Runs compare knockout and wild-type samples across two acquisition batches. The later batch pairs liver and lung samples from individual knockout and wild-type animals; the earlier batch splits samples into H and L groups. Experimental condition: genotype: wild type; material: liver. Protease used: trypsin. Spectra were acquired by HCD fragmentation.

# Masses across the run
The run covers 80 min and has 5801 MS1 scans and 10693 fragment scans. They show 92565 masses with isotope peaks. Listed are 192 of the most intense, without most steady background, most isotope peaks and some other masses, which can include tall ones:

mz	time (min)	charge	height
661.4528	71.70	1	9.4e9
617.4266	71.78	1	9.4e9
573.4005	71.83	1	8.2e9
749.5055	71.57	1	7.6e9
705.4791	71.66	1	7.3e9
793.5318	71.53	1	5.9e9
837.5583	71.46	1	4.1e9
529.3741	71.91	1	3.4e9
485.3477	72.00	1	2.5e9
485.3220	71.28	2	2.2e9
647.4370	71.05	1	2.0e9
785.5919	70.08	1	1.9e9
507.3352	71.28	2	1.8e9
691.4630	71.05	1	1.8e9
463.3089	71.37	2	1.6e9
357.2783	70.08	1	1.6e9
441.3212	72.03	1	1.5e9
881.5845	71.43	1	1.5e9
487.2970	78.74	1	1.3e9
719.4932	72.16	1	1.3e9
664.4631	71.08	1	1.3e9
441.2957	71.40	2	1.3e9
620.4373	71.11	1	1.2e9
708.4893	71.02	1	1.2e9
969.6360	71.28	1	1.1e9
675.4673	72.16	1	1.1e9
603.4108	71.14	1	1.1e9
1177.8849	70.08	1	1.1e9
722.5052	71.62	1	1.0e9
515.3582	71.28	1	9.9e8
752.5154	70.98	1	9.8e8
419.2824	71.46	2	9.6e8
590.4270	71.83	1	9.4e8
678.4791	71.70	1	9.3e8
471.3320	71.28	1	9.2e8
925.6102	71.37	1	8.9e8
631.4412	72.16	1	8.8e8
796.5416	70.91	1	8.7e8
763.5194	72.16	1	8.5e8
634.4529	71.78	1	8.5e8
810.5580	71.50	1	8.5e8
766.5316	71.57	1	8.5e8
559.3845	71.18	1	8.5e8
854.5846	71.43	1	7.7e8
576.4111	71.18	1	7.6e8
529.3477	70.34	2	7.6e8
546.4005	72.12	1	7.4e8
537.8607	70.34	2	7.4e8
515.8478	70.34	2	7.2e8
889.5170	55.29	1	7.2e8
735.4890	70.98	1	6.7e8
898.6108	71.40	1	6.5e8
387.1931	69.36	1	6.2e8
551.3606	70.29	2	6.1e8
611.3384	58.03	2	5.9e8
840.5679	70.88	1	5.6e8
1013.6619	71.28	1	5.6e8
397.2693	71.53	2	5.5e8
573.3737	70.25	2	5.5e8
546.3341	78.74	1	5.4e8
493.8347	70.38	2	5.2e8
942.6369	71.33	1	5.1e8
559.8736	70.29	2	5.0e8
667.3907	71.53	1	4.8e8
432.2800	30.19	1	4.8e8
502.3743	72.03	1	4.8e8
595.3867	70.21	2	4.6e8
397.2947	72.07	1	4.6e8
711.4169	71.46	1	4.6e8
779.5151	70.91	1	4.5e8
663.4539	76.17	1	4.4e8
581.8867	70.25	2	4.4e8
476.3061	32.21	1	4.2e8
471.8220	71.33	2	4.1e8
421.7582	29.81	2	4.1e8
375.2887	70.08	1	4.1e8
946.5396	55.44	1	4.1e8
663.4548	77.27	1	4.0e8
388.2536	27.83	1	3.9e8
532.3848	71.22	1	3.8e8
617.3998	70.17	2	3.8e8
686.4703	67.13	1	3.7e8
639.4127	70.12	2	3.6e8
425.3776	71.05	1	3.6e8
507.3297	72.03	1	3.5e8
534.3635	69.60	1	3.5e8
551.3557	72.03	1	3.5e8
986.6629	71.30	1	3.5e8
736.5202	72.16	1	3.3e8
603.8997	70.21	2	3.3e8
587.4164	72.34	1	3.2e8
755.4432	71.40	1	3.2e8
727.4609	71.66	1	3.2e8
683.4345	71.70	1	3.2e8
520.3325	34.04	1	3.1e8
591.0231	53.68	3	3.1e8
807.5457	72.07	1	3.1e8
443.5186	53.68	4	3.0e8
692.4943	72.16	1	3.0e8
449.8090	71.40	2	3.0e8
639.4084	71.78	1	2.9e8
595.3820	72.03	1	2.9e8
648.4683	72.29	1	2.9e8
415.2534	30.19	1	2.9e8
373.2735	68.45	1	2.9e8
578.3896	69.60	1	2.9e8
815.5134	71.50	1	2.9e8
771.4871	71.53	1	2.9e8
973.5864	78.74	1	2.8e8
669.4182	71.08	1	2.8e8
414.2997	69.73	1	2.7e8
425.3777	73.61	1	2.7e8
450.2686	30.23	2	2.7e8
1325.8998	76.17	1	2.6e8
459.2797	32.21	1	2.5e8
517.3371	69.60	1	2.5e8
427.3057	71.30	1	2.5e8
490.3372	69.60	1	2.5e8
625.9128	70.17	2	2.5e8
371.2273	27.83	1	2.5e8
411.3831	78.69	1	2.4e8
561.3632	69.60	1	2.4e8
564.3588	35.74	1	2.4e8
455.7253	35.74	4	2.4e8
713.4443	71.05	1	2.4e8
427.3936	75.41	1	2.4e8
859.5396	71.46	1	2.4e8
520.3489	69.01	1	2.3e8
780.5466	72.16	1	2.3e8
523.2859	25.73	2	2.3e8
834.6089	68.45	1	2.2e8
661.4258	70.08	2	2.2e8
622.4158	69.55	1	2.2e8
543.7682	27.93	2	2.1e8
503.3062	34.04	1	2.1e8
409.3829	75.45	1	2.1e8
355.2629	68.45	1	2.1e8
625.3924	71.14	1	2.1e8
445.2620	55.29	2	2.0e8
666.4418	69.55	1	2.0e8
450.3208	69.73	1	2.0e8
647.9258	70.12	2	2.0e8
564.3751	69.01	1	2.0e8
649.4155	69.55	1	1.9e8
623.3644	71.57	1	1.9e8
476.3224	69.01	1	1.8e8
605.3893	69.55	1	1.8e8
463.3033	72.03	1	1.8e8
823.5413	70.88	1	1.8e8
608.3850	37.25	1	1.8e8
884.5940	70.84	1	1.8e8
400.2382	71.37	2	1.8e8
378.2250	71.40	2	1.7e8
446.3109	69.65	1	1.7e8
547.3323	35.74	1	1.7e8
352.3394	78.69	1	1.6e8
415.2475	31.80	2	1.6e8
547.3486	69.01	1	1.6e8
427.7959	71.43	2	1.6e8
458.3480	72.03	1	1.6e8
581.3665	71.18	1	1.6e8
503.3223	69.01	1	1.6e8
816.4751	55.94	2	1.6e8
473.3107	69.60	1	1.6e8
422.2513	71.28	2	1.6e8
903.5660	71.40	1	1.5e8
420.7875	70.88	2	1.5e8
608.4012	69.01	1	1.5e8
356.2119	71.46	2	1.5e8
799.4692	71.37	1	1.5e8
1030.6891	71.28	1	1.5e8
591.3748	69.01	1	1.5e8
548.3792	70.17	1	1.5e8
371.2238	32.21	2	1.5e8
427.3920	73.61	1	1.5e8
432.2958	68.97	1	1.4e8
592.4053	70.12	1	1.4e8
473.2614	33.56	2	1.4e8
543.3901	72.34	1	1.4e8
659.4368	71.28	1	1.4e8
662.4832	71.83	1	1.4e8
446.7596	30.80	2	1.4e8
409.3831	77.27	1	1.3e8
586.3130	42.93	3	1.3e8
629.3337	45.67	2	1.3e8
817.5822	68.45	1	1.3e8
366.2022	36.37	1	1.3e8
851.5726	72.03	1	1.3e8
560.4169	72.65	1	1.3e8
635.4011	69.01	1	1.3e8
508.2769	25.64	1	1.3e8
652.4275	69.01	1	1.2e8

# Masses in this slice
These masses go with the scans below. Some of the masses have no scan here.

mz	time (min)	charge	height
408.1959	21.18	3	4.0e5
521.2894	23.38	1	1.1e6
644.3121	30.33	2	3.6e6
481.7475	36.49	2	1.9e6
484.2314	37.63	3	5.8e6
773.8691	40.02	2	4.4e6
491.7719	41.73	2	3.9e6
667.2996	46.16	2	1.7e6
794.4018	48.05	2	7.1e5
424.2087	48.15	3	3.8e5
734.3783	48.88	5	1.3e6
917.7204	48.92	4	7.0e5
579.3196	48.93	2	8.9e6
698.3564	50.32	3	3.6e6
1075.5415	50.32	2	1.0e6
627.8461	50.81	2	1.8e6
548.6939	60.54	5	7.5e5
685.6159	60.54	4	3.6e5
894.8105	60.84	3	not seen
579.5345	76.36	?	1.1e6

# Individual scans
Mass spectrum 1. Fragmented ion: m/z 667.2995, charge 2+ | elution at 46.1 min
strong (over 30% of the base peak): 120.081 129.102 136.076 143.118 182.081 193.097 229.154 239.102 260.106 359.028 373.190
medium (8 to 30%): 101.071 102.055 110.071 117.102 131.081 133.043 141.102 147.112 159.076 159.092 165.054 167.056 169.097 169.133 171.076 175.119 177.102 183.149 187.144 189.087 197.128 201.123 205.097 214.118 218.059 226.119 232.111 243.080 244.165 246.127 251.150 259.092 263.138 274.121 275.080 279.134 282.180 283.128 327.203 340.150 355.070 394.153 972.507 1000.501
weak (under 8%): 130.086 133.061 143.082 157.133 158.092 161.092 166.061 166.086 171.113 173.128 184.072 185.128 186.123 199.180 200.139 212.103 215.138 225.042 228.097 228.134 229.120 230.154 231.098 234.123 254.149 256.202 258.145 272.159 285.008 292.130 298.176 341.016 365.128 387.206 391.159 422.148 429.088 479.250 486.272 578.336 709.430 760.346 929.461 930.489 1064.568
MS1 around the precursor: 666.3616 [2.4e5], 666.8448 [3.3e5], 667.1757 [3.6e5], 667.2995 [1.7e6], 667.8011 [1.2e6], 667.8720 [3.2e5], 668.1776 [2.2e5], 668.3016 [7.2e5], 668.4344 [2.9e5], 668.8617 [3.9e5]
Proposed peptide: VC(+57.02)LIGC(+57.02)GFSTGY
Est. probability: 0.99
Peak identities:
Imm-F 120.08
Imm-C(cam) 133.04
Imm-Y 136.08
y1 182.08
a2 232.11
y2 239.10
b2 260.11
GFS-H2O internal 274.12
GC(+57.02)G internal 275.08
GFS internal 292.13
y3 340.15
C(+57.02)GF internal 365.13
b3 373.19
C(+57.02)LI internal 387.21
GC(+57.02)GF internal 422.15
b4 486.27
b7 760.35

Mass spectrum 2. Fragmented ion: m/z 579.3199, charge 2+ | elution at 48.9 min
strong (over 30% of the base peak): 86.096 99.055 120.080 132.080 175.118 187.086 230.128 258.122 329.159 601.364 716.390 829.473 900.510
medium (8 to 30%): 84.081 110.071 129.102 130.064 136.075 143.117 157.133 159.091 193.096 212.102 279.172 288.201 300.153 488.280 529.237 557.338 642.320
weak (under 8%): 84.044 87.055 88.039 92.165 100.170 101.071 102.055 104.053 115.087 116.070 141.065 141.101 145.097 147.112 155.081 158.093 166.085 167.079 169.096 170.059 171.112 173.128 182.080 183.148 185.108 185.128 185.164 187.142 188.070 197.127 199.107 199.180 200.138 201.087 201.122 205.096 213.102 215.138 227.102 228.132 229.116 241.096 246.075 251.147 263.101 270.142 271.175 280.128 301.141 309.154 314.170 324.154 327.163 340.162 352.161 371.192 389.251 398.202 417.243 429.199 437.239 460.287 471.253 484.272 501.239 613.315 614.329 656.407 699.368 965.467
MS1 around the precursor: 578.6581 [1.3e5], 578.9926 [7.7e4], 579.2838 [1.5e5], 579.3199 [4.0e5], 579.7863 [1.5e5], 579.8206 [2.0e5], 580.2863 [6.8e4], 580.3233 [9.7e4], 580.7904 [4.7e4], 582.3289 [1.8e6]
Proposed peptide: AWALDIAELR
Est. probability: 0.99
Peak identities:
Imm-E-H2O 84.04
Imm-L/I 86.10
Imm-D 88.04
Imm-E 102.06
AL-CO internal 157.13
y1-NH3 158.09
Imm-W 159.09
y1 175.12
AL internal 185.13
AE internal 201.09
LD-CO internal 201.12
LD internal 229.12
a2 230.13
b2 258.12
y2-NH3 271.18
y2 288.20
ALD internal 300.15
IAE internal 314.17
b3 329.16
y3 417.24
DIAE internal 429.20
y4-NH3 471.25
y4 488.28
y5 601.36
y6-NH3 699.37
y6 716.39
y7 829.47
y8 900.51

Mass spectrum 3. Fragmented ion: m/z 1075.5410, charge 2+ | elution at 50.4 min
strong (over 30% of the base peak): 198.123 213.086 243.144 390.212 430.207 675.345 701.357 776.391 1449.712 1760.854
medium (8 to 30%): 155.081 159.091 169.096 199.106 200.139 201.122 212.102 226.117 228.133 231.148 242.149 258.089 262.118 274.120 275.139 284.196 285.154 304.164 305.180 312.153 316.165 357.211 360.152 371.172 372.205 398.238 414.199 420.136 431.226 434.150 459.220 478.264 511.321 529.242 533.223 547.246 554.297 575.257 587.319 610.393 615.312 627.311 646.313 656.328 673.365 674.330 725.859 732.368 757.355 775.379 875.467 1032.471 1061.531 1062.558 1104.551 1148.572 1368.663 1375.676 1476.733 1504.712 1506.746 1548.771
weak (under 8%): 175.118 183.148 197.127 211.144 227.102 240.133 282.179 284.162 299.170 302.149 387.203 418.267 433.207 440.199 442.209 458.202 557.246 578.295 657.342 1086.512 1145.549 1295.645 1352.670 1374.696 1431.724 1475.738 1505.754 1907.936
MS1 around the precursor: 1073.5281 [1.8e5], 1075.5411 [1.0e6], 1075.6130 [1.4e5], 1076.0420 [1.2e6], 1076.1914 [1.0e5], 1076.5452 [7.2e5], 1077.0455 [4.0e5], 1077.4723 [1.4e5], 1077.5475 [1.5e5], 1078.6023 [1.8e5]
Proposed peptide: (+57.02)-GKFPDVPGFSWVTPC(+57.02)ISAK
Est. probability: 0.75
Peak identities:
PG internal 155.08
Imm-W 159.09
VP internal 197.13
TP internal 199.11
y2-H2O 200.14
y2-NH3 201.12
PD internal 213.09
b2-NH3 226.12
b2 243.14
PC(+57.02) internal 258.09
C(+57.02)I internal 274.12
PGF internal 302.15
y3 305.18
PDV internal 312.15
FPD internal 360.15
PC(+57.02)I internal 371.17
b3-H2O 372.21
WVT internal 387.20
b3 390.21
y4 418.27
VTPC(+57.02) internal 458.20
FPDV internal 459.22
PC(+57.02)ISA internal 529.24
PGFSW internal 575.26
y5 578.30
y6-H2O 657.34
a6 673.37
PGFSWV internal 674.33
y6 675.35
b6 701.36
y7 776.39
y8 875.47
y9 1061.53
y10 1148.57
y11 1295.65
y12 1352.67
b12 1374.70
y13-H2O 1431.72
y13 1449.71
b13 1475.74
b13 M+1 1476.73
y14 1548.77
y16 1760.85
y17 1907.94

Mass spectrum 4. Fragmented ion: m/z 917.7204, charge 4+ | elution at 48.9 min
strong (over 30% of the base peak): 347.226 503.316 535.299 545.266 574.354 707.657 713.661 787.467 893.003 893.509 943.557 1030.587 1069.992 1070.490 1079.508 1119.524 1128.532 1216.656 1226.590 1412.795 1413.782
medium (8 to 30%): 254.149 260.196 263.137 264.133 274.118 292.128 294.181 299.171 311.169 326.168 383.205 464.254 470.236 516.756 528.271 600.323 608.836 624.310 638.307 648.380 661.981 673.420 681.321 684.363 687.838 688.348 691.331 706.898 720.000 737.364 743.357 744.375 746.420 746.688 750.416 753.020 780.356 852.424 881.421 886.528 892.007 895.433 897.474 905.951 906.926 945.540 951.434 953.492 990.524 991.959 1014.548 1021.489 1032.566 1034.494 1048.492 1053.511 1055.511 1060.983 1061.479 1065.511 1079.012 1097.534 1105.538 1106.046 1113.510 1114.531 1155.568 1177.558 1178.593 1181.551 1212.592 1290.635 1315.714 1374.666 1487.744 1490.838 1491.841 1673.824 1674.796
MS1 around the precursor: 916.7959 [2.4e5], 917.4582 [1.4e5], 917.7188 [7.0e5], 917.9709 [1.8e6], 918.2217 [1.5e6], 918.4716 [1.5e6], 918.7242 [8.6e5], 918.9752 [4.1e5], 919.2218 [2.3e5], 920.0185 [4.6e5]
Proposed peptide: LGVH(+57.02)ALSC(+57.02)HGWVLGEHGDSSVPVWSGVNVAGVSLK
Est. probability: 0.50
Other possibilities: (+57.02)-LGVHALSC(+57.02)HGWVLGEHGDSSVPVWSGVNVAGVSLK (0.10)
Too few site-determining ions to place the modification firmly.
Peak identities for the first candidate:
y2 260.20
WS internal 274.12
y3 347.23
PVW internal 383.21
b4 464.25
PVWS internal 470.24
y5 503.32
b9^2+ 516.76
b5 535.30
b10^2+ 545.27
y6 574.35
y12-NH3^2+ 600.32
y12^2+ 608.84
b11^2+ 638.31
b6 648.38
y7 673.42
b12^2+ 687.84
y14^2+ 706.90
b13^2+ 744.38
y8 787.47
y9 886.53
b8 895.43
b16^2+ 905.95
y10 943.56
b18^2+ 991.96
y11 1030.59
b20-H2O^2+ 1069.99
b20-H2O^2+ M+1 1070.49
b20^2+ 1079.01
b20^2+ M+1 1079.51
b21-H2O^2+ 1119.52
b21^2+ 1128.53
y12 1216.66
b23^2+ 1226.59
y13 1315.71
b12 1374.67
y14 1412.80
b13 1487.74
b15 1673.82

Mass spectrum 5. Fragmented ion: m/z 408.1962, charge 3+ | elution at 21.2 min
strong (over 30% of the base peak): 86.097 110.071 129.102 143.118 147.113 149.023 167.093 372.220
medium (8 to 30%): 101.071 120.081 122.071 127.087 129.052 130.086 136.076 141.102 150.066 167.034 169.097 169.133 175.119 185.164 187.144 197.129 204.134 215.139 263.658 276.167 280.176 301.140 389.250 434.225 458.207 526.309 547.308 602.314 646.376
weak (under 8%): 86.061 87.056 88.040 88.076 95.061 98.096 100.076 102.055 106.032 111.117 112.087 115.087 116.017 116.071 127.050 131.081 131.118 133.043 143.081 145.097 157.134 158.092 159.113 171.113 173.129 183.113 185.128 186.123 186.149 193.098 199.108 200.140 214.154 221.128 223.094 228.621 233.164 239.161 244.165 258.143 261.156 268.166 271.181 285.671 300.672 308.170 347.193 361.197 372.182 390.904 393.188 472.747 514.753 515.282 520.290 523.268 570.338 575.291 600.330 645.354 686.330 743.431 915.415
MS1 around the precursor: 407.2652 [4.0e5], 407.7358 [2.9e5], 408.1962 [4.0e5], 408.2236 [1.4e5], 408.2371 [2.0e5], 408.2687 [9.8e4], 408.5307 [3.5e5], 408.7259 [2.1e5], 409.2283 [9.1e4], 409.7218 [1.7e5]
Proposed peptide: (+57.02)-HIGDGC(+57.02)HLTR
Est. probability: 0.55
Other possibilities: H(+57.02)IGDGC(+57.02)HLTR (0.35)
Too few site-determining ions to place the modification firmly.
Peak identities for the first candidate:
Imm-L/I 86.10
Imm-D 88.04
Imm-H 110.07
Imm-R-NH3 112.09
Imm-C(cam) 133.04
y1-NH3 158.09
a1 167.09
y1 175.12
y3-H2O^2+ 186.12
y4^2+ 263.66
y2 276.17
a2 280.18
b2 308.17
y6^2+ 372.18
y3-NH3 372.22
y3 389.25
y8^2+ 458.21
y9^2+ 514.75
y4 526.31
y5 686.33
y8 915.42

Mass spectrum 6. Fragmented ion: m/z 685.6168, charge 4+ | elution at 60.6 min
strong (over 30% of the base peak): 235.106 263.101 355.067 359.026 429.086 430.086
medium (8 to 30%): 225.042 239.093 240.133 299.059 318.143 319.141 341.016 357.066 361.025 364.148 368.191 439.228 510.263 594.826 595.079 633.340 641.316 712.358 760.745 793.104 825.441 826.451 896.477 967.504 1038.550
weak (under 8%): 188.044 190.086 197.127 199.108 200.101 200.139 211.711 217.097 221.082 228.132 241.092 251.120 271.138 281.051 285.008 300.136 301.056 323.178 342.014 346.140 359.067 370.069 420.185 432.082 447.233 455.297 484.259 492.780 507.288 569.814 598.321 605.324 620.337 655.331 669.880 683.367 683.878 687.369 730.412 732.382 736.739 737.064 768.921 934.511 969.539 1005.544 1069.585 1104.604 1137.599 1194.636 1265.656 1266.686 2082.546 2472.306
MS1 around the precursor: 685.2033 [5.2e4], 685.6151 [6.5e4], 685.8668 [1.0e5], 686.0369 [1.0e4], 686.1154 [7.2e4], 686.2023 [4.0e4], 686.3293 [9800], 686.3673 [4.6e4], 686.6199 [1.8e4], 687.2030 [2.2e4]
Proposed peptide: DFTPAAQAAFQKVVAGVAAALAH(+57.02)KYH
Est. probability: 0.90
Peak identities:
VAG internal 228.13
a2 235.11
PAA internal 240.13
b2 263.10
AAQ internal 271.14
y2 319.14
y8^3+ 323.18
b3-H2O 346.14
b3 364.15
PAAQ internal 368.19
PAAQA internal 439.23
y3 447.23
QKVV internal 455.30
y8^2+ 484.26
PAAQAA internal 510.26
y23^4+ 594.83
y23^4+ M+1 595.08
y12^2+ 633.34
y4 641.32
y5 712.36
y21^3+ 736.74
y6 825.44
y24^3+ 826.45
y7 896.48
y8 967.50
y18^2+ 969.54
b21-H2O^2+ 1005.54
y9 1038.55
y21^2+ 1104.60
y10 1137.60
y11 1194.64
y12 1265.66

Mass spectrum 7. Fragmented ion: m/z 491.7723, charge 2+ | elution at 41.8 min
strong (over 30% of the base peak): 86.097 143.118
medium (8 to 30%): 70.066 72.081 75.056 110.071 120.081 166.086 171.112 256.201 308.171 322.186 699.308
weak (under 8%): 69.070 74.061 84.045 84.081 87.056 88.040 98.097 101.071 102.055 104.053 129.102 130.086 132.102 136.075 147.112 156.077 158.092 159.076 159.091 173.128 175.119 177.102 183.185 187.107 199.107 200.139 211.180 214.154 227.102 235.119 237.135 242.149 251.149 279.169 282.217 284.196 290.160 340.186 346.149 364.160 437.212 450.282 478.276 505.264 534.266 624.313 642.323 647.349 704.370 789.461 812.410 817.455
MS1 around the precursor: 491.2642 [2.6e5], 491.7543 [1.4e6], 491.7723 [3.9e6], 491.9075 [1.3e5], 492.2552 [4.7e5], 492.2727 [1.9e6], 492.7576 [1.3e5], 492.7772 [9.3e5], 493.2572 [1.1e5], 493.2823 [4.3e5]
Proposed peptide: GIAVHPELF
Est. probability: 0.98
Peak identities:
Imm-P 70.07
Imm-V 72.08
Imm-E-H2O 84.05
Imm-L/I 86.10
Imm-E 102.06
Imm-H 110.07
Imm-F 120.08
a2 143.12
y1 166.09
b2 171.11
PE-CO internal 199.11
a3 214.15
PE internal 227.10
HP internal 235.12
VH internal 237.14
b3 242.15
y2 279.17
IAV internal 284.20
AVH internal 308.17
PEL internal 340.19
HPE-H2O internal 346.15
HPE internal 364.16
a5 450.28
b5 478.28
y4 505.26
y5-H2O 624.31
y5 642.32
b7 704.37
a8 789.46
b8 817.46

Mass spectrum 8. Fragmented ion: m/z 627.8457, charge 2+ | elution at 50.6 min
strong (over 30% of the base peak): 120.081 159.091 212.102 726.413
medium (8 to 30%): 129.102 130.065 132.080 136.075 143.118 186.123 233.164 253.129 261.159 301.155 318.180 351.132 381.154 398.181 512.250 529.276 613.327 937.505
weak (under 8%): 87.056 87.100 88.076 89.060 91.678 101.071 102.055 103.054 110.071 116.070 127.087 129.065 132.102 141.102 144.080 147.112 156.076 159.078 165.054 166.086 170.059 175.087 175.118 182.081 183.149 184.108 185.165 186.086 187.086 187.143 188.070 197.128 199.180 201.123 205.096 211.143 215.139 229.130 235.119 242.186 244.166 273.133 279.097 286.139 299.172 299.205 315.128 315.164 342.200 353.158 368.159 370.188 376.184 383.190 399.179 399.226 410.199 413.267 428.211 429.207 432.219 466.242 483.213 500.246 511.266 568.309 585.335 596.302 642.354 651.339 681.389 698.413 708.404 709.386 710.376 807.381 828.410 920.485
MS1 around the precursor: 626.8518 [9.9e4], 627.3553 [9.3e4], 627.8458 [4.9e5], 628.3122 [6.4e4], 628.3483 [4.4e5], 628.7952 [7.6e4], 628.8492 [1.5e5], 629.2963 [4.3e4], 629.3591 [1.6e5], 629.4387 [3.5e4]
Proposed peptide: GKENALLPNWL
Est. probability: 0.99
Peak identities:
Imm-N 87.06
Imm-E 102.06
y1 132.10
Imm-W 159.09
b2 186.12
NAL internal 299.17
ENA internal 315.13
b3 315.16
y2 318.18
PNW internal 398.18
ENAL internal 428.21
b4 429.21
y3 432.22
b5-NH3 483.21
b5 500.25
y4-H2O 511.27
y4-NH3 512.25
y4 529.28
a6 585.34
b6-NH3 596.30
b6 613.33
y5 642.35
a7 698.41
b7-H2O 708.40
b7-NH3 709.39
b7 726.41
b9-NH3 920.49
b9 937.51

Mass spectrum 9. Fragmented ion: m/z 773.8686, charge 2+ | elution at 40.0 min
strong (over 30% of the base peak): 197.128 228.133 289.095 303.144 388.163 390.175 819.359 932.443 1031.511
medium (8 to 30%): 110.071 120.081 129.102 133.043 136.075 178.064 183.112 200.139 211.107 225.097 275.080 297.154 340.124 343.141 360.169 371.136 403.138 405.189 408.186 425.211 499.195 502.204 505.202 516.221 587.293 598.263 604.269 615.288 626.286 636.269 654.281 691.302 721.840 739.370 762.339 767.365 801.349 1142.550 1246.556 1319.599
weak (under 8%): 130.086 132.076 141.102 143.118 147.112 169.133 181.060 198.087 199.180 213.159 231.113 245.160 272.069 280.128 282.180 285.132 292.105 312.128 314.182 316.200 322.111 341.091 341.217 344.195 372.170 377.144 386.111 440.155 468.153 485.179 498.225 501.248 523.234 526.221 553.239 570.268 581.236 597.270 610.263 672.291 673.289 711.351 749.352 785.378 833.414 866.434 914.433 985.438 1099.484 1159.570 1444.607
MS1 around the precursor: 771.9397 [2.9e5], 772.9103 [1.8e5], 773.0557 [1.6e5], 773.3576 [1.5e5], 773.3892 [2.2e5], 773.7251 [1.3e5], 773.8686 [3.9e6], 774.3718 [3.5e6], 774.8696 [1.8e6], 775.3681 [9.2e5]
Proposed peptide: LNC(+57.02)QVIGASVDSHF
Est. probability: 0.99
Peak identities:
Imm-H 110.07
Imm-F 120.08
Imm-C(cam) 133.04
a2 200.14
b2-NH3 211.11
VI internal 213.16
SH internal 225.10
b2 228.13
NC(+57.02) internal 275.08
y2-H2O 285.13
C(+57.02)Q internal 289.10
y2 303.14
DSH-H2O internal 322.11
DSH internal 340.12
QVI internal 341.22
a3 360.17
b3-NH3 371.14
b3 388.16
y3 390.18
NC(+57.02)Q internal 403.14
b4-NH3 499.20
C(+57.02)QVI internal 501.25
NC(+57.02)QV internal 502.20
y4 505.20
b4 516.22
a5 587.29
b5-NH3 598.26
y5 604.27
b5 615.29
y6-H2O 673.29
y6 691.30
b6-NH3 711.35
y7 762.34
y8-H2O 801.35
y8 819.36
y9-H2O 914.43
y9 932.44
y10 1031.51
y11-NH3 1142.55
y11 1159.57
y12 1319.60

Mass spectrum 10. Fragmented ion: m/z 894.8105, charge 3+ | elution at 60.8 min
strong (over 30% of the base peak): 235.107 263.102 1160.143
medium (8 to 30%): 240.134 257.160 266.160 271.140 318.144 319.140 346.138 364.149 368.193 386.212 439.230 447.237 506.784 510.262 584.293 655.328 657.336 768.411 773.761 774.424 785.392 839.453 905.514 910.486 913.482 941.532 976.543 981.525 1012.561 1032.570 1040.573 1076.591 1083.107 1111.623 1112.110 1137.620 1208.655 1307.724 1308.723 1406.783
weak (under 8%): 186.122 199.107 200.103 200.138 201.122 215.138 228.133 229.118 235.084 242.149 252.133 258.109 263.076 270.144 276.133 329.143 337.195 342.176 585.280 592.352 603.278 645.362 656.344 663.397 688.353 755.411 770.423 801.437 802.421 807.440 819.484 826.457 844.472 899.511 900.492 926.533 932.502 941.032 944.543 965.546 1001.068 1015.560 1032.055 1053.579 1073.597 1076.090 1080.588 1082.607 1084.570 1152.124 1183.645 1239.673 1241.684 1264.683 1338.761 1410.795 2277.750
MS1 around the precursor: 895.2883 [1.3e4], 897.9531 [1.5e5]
Relative to scan 6, this peptide measures about 57.03 Da lighter. Shared peaks include that scan's b2, b3, y2 and y3. Shifted by that mass: scan 6's y4 to 584.29, y5 to 655.33, y6 to 768.41, y7 to 839.45, y8 to 910.49.
Proposed peptide: DFTPAAQAAFQKVVAGVAAALAHKYH
Est. probability: 0.99
Peak identities:
TP internal 199.11
AQ internal 200.10
VAG internal 228.13
a2 235.11
PAA internal 240.13
VAA internal 242.15
TPA-H2O internal 252.13
QK internal 257.16
b2 263.10
HK internal 266.16
TPA internal 270.14
AAQ internal 271.14
FQ internal 276.13
y2 319.14
AAQA internal 342.18
b3-H2O 346.14
b3 364.15
PAAQ internal 368.19
PAAQA internal 439.23
y3 447.24
y4 584.29
b6 603.28
y5 655.33
b13^2+ 688.35
y6 768.41
y23^3+ 773.76
y24^3+ 807.44
y7 839.45
y17^2+ 905.51
y8 910.49
b19-H2O^2+ 913.48
y18-NH3^2+ 932.50
y18^2+ 941.03
y18^2+ M+1 941.53
y19^2+ 976.54
y9 981.53
y20-NH3^2+ 1032.06
y20^2+ 1040.57
y21^2+ 1076.09
y21^2+ M+1 1076.59
y10 1080.59
y22^2+ 1111.62
y11 1137.62
y23^2+ 1160.14
y12 1208.66
y13 1307.72
y13 M+1 1308.72
y14 1406.78

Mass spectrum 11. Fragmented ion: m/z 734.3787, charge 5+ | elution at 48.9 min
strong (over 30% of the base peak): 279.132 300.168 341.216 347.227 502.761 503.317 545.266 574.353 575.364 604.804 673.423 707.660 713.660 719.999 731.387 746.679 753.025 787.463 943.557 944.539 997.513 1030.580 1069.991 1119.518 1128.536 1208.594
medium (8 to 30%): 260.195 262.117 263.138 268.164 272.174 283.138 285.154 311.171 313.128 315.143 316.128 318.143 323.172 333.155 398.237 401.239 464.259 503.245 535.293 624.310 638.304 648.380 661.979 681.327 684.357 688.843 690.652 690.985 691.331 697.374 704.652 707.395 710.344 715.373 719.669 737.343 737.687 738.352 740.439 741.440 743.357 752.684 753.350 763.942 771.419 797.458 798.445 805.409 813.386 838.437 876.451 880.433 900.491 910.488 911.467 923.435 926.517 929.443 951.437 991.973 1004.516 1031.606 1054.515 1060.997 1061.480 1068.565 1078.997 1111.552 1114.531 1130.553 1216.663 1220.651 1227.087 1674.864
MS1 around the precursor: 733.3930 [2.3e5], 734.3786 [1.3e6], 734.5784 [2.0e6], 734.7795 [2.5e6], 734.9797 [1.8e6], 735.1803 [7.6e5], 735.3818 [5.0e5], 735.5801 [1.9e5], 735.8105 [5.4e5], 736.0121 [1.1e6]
Proposed peptide: LGVH(+57.02)ALSC(+57.02)HGWVLGEHGDSSVPVWSGVNVAGVSLK
Est. probability: 0.20
Other possibilities: (+57.02)-LGVHALSC(+57.02)HGWVLGEHGDSSVPVWSGVNVAGVSLK (0.10)
Too few site-determining ions to place the modification firmly.
Peak identities for the first candidate:
y2 260.20
NVA internal 285.15
y3 347.23
b4 464.26
y5 503.32
b5 535.29
b10^2+ 545.27
y6 574.35
b11^2+ 638.30
b6 648.38
y7 673.42
b19^3+ 690.65
b19^3+ M+1 690.99
b20^3+ 719.67
b21^3+ 752.68
b21^3+ M+1 753.03
y8 787.46
y10-NH3 926.52
y10 943.56
b18^2+ 991.97
y11 1030.58
b20-H2O^2+ 1069.99
b20^2+ 1079.00
b21-H2O^2+ 1119.52
b21^2+ 1128.54
y12 1216.66

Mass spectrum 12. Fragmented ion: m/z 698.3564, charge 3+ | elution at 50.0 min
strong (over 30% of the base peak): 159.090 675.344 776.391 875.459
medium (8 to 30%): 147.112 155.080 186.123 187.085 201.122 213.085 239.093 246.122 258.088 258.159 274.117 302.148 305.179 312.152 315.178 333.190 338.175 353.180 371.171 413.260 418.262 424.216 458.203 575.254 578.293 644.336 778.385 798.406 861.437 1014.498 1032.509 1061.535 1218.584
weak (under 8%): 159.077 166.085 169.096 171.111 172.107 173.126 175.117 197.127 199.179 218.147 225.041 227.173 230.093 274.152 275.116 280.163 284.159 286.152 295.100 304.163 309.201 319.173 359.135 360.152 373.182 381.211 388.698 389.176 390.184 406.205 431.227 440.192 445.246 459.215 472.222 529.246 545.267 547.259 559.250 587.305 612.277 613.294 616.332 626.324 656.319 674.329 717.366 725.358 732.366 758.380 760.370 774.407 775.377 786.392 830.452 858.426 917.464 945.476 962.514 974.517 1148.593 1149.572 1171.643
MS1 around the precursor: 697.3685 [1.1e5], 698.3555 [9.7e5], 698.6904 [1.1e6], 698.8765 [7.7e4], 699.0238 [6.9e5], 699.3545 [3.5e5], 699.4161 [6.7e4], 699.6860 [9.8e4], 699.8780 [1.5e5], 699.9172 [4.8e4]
Proposed peptide: GKFPDVPGFSWVTPC(+57.02)ISAK
Est. probability: 0.99
Peak identities:
y1 147.11
PG internal 155.08
SA internal 159.08
Imm-W 159.09
b2-NH3 169.10
b2 186.12
VP internal 197.13
y2-NH3 201.12
PD internal 213.09
y2 218.15
PC(+57.02)-CO internal 230.09
SW-CO internal 246.12
PC(+57.02) internal 258.09
WV-CO internal 258.16
SW internal 274.12
WV internal 286.15
PGF internal 302.15
y3 305.18
PDV internal 312.15
b3-H2O 315.18
b3 333.19
y6^2+ 338.18
TPC(+57.02) internal 359.14
FPD internal 360.15
PC(+57.02)I internal 371.17
SWV internal 373.18
y7^2+ 388.70
PGFS internal 389.18
y4 418.26
VTPC(+57.02) internal 458.20
TPC(+57.02)I internal 472.22
b5 545.27
PGFSW internal 575.25
y5 578.29
PDVPGF internal 613.29
b6-H2O 626.32
b6 644.34
PGFSWV internal 674.33
y6 675.34
y13^2+ 725.36
b14^2+ 758.38
y7 776.39
b8 798.41
y8-NH3 858.43
y8 875.46
b9 945.48
b10-H2O 1014.50
b10 1032.51
y9 1061.54
b11 1218.58

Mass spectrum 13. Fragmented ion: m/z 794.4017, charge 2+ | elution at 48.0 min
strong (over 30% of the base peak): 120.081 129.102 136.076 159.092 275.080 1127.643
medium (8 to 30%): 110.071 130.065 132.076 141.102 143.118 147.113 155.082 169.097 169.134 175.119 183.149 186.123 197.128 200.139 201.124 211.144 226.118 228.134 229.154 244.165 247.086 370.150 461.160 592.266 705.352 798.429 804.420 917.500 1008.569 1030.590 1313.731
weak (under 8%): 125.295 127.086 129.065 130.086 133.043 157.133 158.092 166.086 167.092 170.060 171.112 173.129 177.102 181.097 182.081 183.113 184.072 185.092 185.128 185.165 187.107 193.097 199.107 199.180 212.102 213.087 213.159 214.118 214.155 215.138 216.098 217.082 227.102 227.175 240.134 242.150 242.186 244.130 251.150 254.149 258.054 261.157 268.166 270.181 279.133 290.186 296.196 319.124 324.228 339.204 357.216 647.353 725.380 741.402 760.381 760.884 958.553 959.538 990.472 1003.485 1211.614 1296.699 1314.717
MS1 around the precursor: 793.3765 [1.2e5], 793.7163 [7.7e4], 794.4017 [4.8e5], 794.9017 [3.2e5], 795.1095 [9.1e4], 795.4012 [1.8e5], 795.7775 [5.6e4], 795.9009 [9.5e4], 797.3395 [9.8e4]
Proposed peptide: NC(+57.02)WPLIVIGGSSER
Est. probability: 0.99
Peak identities:
Imm-C(cam) 133.04
y1-NH3 158.09
Imm-W 159.09
y1 175.12
IGG internal 228.13
a2 247.09
b2-NH3 258.05
VIG internal 270.18
b2 275.08
PLI internal 324.23
b3 461.16
y6 592.27
y7 705.35
y8 804.42
y9 917.50
y10 1030.59
y11 1127.64
y12-NH3 1296.70
y12 1313.73

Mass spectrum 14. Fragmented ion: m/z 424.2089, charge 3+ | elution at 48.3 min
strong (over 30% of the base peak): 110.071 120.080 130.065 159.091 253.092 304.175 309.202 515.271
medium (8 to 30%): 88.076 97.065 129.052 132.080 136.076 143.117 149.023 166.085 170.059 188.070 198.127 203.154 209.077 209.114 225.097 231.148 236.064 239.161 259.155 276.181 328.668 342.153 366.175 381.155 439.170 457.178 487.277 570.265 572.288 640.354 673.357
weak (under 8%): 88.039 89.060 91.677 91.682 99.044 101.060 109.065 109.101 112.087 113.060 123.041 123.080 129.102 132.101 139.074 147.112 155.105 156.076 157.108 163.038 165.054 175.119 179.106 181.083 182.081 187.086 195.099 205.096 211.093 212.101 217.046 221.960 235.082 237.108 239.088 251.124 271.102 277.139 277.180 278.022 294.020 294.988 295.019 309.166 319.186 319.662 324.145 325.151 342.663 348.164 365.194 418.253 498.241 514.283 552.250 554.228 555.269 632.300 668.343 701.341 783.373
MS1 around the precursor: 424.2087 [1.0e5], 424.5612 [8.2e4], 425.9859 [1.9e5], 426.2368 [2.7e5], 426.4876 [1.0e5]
Proposed peptide: RFPNWLDHW
Est. probability: 0.99
Peak identities:
Imm-D 88.04
Imm-H 110.07
Imm-R-NH3 112.09
Imm-F 120.08
Imm-W 159.09
y1-H2O 187.09
y1 205.10
a2 276.18
b2 304.18
y2-H2O 324.15
y2 342.15
b5-NH3^2+ 342.66
LDH internal 366.18
y3-H2O 439.17
y3 457.18
a4 487.28
b4-NH3 498.24
b4 515.27
y4-H2O 552.25
y4 570.27
a5 673.36
b5 701.34

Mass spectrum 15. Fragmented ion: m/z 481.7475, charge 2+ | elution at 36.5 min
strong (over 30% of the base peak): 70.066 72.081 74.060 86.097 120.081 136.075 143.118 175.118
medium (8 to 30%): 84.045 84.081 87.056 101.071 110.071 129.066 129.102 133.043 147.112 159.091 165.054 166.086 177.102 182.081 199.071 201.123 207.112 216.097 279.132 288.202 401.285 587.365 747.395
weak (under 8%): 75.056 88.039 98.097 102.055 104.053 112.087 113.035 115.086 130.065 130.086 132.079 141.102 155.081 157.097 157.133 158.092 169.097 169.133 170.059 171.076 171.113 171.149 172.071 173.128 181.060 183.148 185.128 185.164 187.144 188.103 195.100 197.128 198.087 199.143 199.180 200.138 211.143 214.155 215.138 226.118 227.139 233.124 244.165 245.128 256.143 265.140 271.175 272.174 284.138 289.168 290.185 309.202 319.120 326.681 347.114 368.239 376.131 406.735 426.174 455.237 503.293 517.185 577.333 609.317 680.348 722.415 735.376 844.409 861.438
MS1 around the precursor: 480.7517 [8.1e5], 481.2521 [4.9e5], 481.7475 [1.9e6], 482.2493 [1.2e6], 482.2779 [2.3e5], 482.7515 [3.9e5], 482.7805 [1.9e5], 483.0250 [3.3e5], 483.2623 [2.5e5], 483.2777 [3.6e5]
Proposed peptide: TNC(+57.02)WLIR
Est. probability: 0.99
Peak identities:
a1 74.06
Imm-L/I 86.10
Imm-N 87.06
Imm-R-NH3 112.09
Imm-C(cam) 133.04
y1-NH3 158.09
Imm-W 159.09
y1 175.12
a2 188.10
b2-H2O 198.09
b2-NH3 199.07
b2 216.10
y2-NH3 271.18
y2 288.20
b3 376.13
y3 401.29
y4 587.37
y5 747.40
y6-NH3 844.41
y6 861.44

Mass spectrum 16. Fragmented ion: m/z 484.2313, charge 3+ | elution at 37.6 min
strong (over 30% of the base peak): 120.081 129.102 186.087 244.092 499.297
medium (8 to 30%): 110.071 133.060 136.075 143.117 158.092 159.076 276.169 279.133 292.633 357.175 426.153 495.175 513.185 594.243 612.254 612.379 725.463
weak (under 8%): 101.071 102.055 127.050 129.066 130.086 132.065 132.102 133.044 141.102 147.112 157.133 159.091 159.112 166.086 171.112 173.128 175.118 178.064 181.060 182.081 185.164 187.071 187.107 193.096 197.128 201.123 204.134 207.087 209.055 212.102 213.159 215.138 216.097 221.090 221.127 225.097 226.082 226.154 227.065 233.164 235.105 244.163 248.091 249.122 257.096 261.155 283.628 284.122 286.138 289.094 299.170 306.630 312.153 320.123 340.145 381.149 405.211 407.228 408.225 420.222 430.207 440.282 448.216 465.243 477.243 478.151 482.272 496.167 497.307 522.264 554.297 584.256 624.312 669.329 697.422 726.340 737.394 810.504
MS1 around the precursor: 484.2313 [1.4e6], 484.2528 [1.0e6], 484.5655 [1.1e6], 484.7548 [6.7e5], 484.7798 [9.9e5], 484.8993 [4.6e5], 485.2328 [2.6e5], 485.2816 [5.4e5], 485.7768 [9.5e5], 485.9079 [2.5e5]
Proposed peptide: C(+57.02)QHSVLGDFKPY
Est. probability: 0.99
Peak identities:
Imm-Q 101.07
Imm-H 110.07
Imm-F 120.08
a1 133.04
Imm-Y 136.08
y1 182.08
b4-H2O^2+ 248.09
b4^2+ 257.10
y2 279.13
LGD internal 286.14
b2 289.09
b5^2+ 306.63
GDF internal 320.12
y3 407.23
b3 426.15
GDFK internal 448.22
b4-H2O 495.18
b4 513.19
y4 554.30
a5 584.26
b5-H2O 594.24
b5 612.25
y6 726.34

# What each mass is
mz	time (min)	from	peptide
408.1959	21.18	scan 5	(+57.02)-HIGDGC(+57.02)HLTR (site uncertain)
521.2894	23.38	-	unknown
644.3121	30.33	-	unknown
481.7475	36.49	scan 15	TNC(+57.02)WLIR
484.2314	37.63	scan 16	C(+57.02)QHSVLGDFKPY
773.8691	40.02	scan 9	LNC(+57.02)QVIGASVDSHF
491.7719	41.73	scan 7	GIAVHPELF
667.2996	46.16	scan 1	VC(+57.02)LIGC(+57.02)GFSTGY
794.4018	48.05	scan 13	NC(+57.02)WPLIVIGGSSER
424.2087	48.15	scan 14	RFPNWLDHW
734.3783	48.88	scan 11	LGVH(+57.02)ALSC(+57.02)HGWVLGEHGDSSVPVWSGVNVAGVSLK (only a guess)
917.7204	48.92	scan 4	LGVH(+57.02)ALSC(+57.02)HGWVLGEHGDSSVPVWSGVNVAGVSLK (only a guess)
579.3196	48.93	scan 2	AWALDIAELR
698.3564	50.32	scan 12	GKFPDVPGFSWVTPC(+57.02)ISAK
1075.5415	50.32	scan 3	(+57.02)-GKFPDVPGFSWVTPC(+57.02)ISAK (uncertain)
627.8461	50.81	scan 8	GKENALLPNWL
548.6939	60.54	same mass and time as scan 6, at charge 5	DFTPAAQAAFQKVVAGVAAALAH(+57.02)KYH
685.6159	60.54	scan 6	DFTPAAQAAFQKVVAGVAAALAH(+57.02)KYH
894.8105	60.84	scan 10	DFTPAAQAAFQKVVAGVAAALAHKYH
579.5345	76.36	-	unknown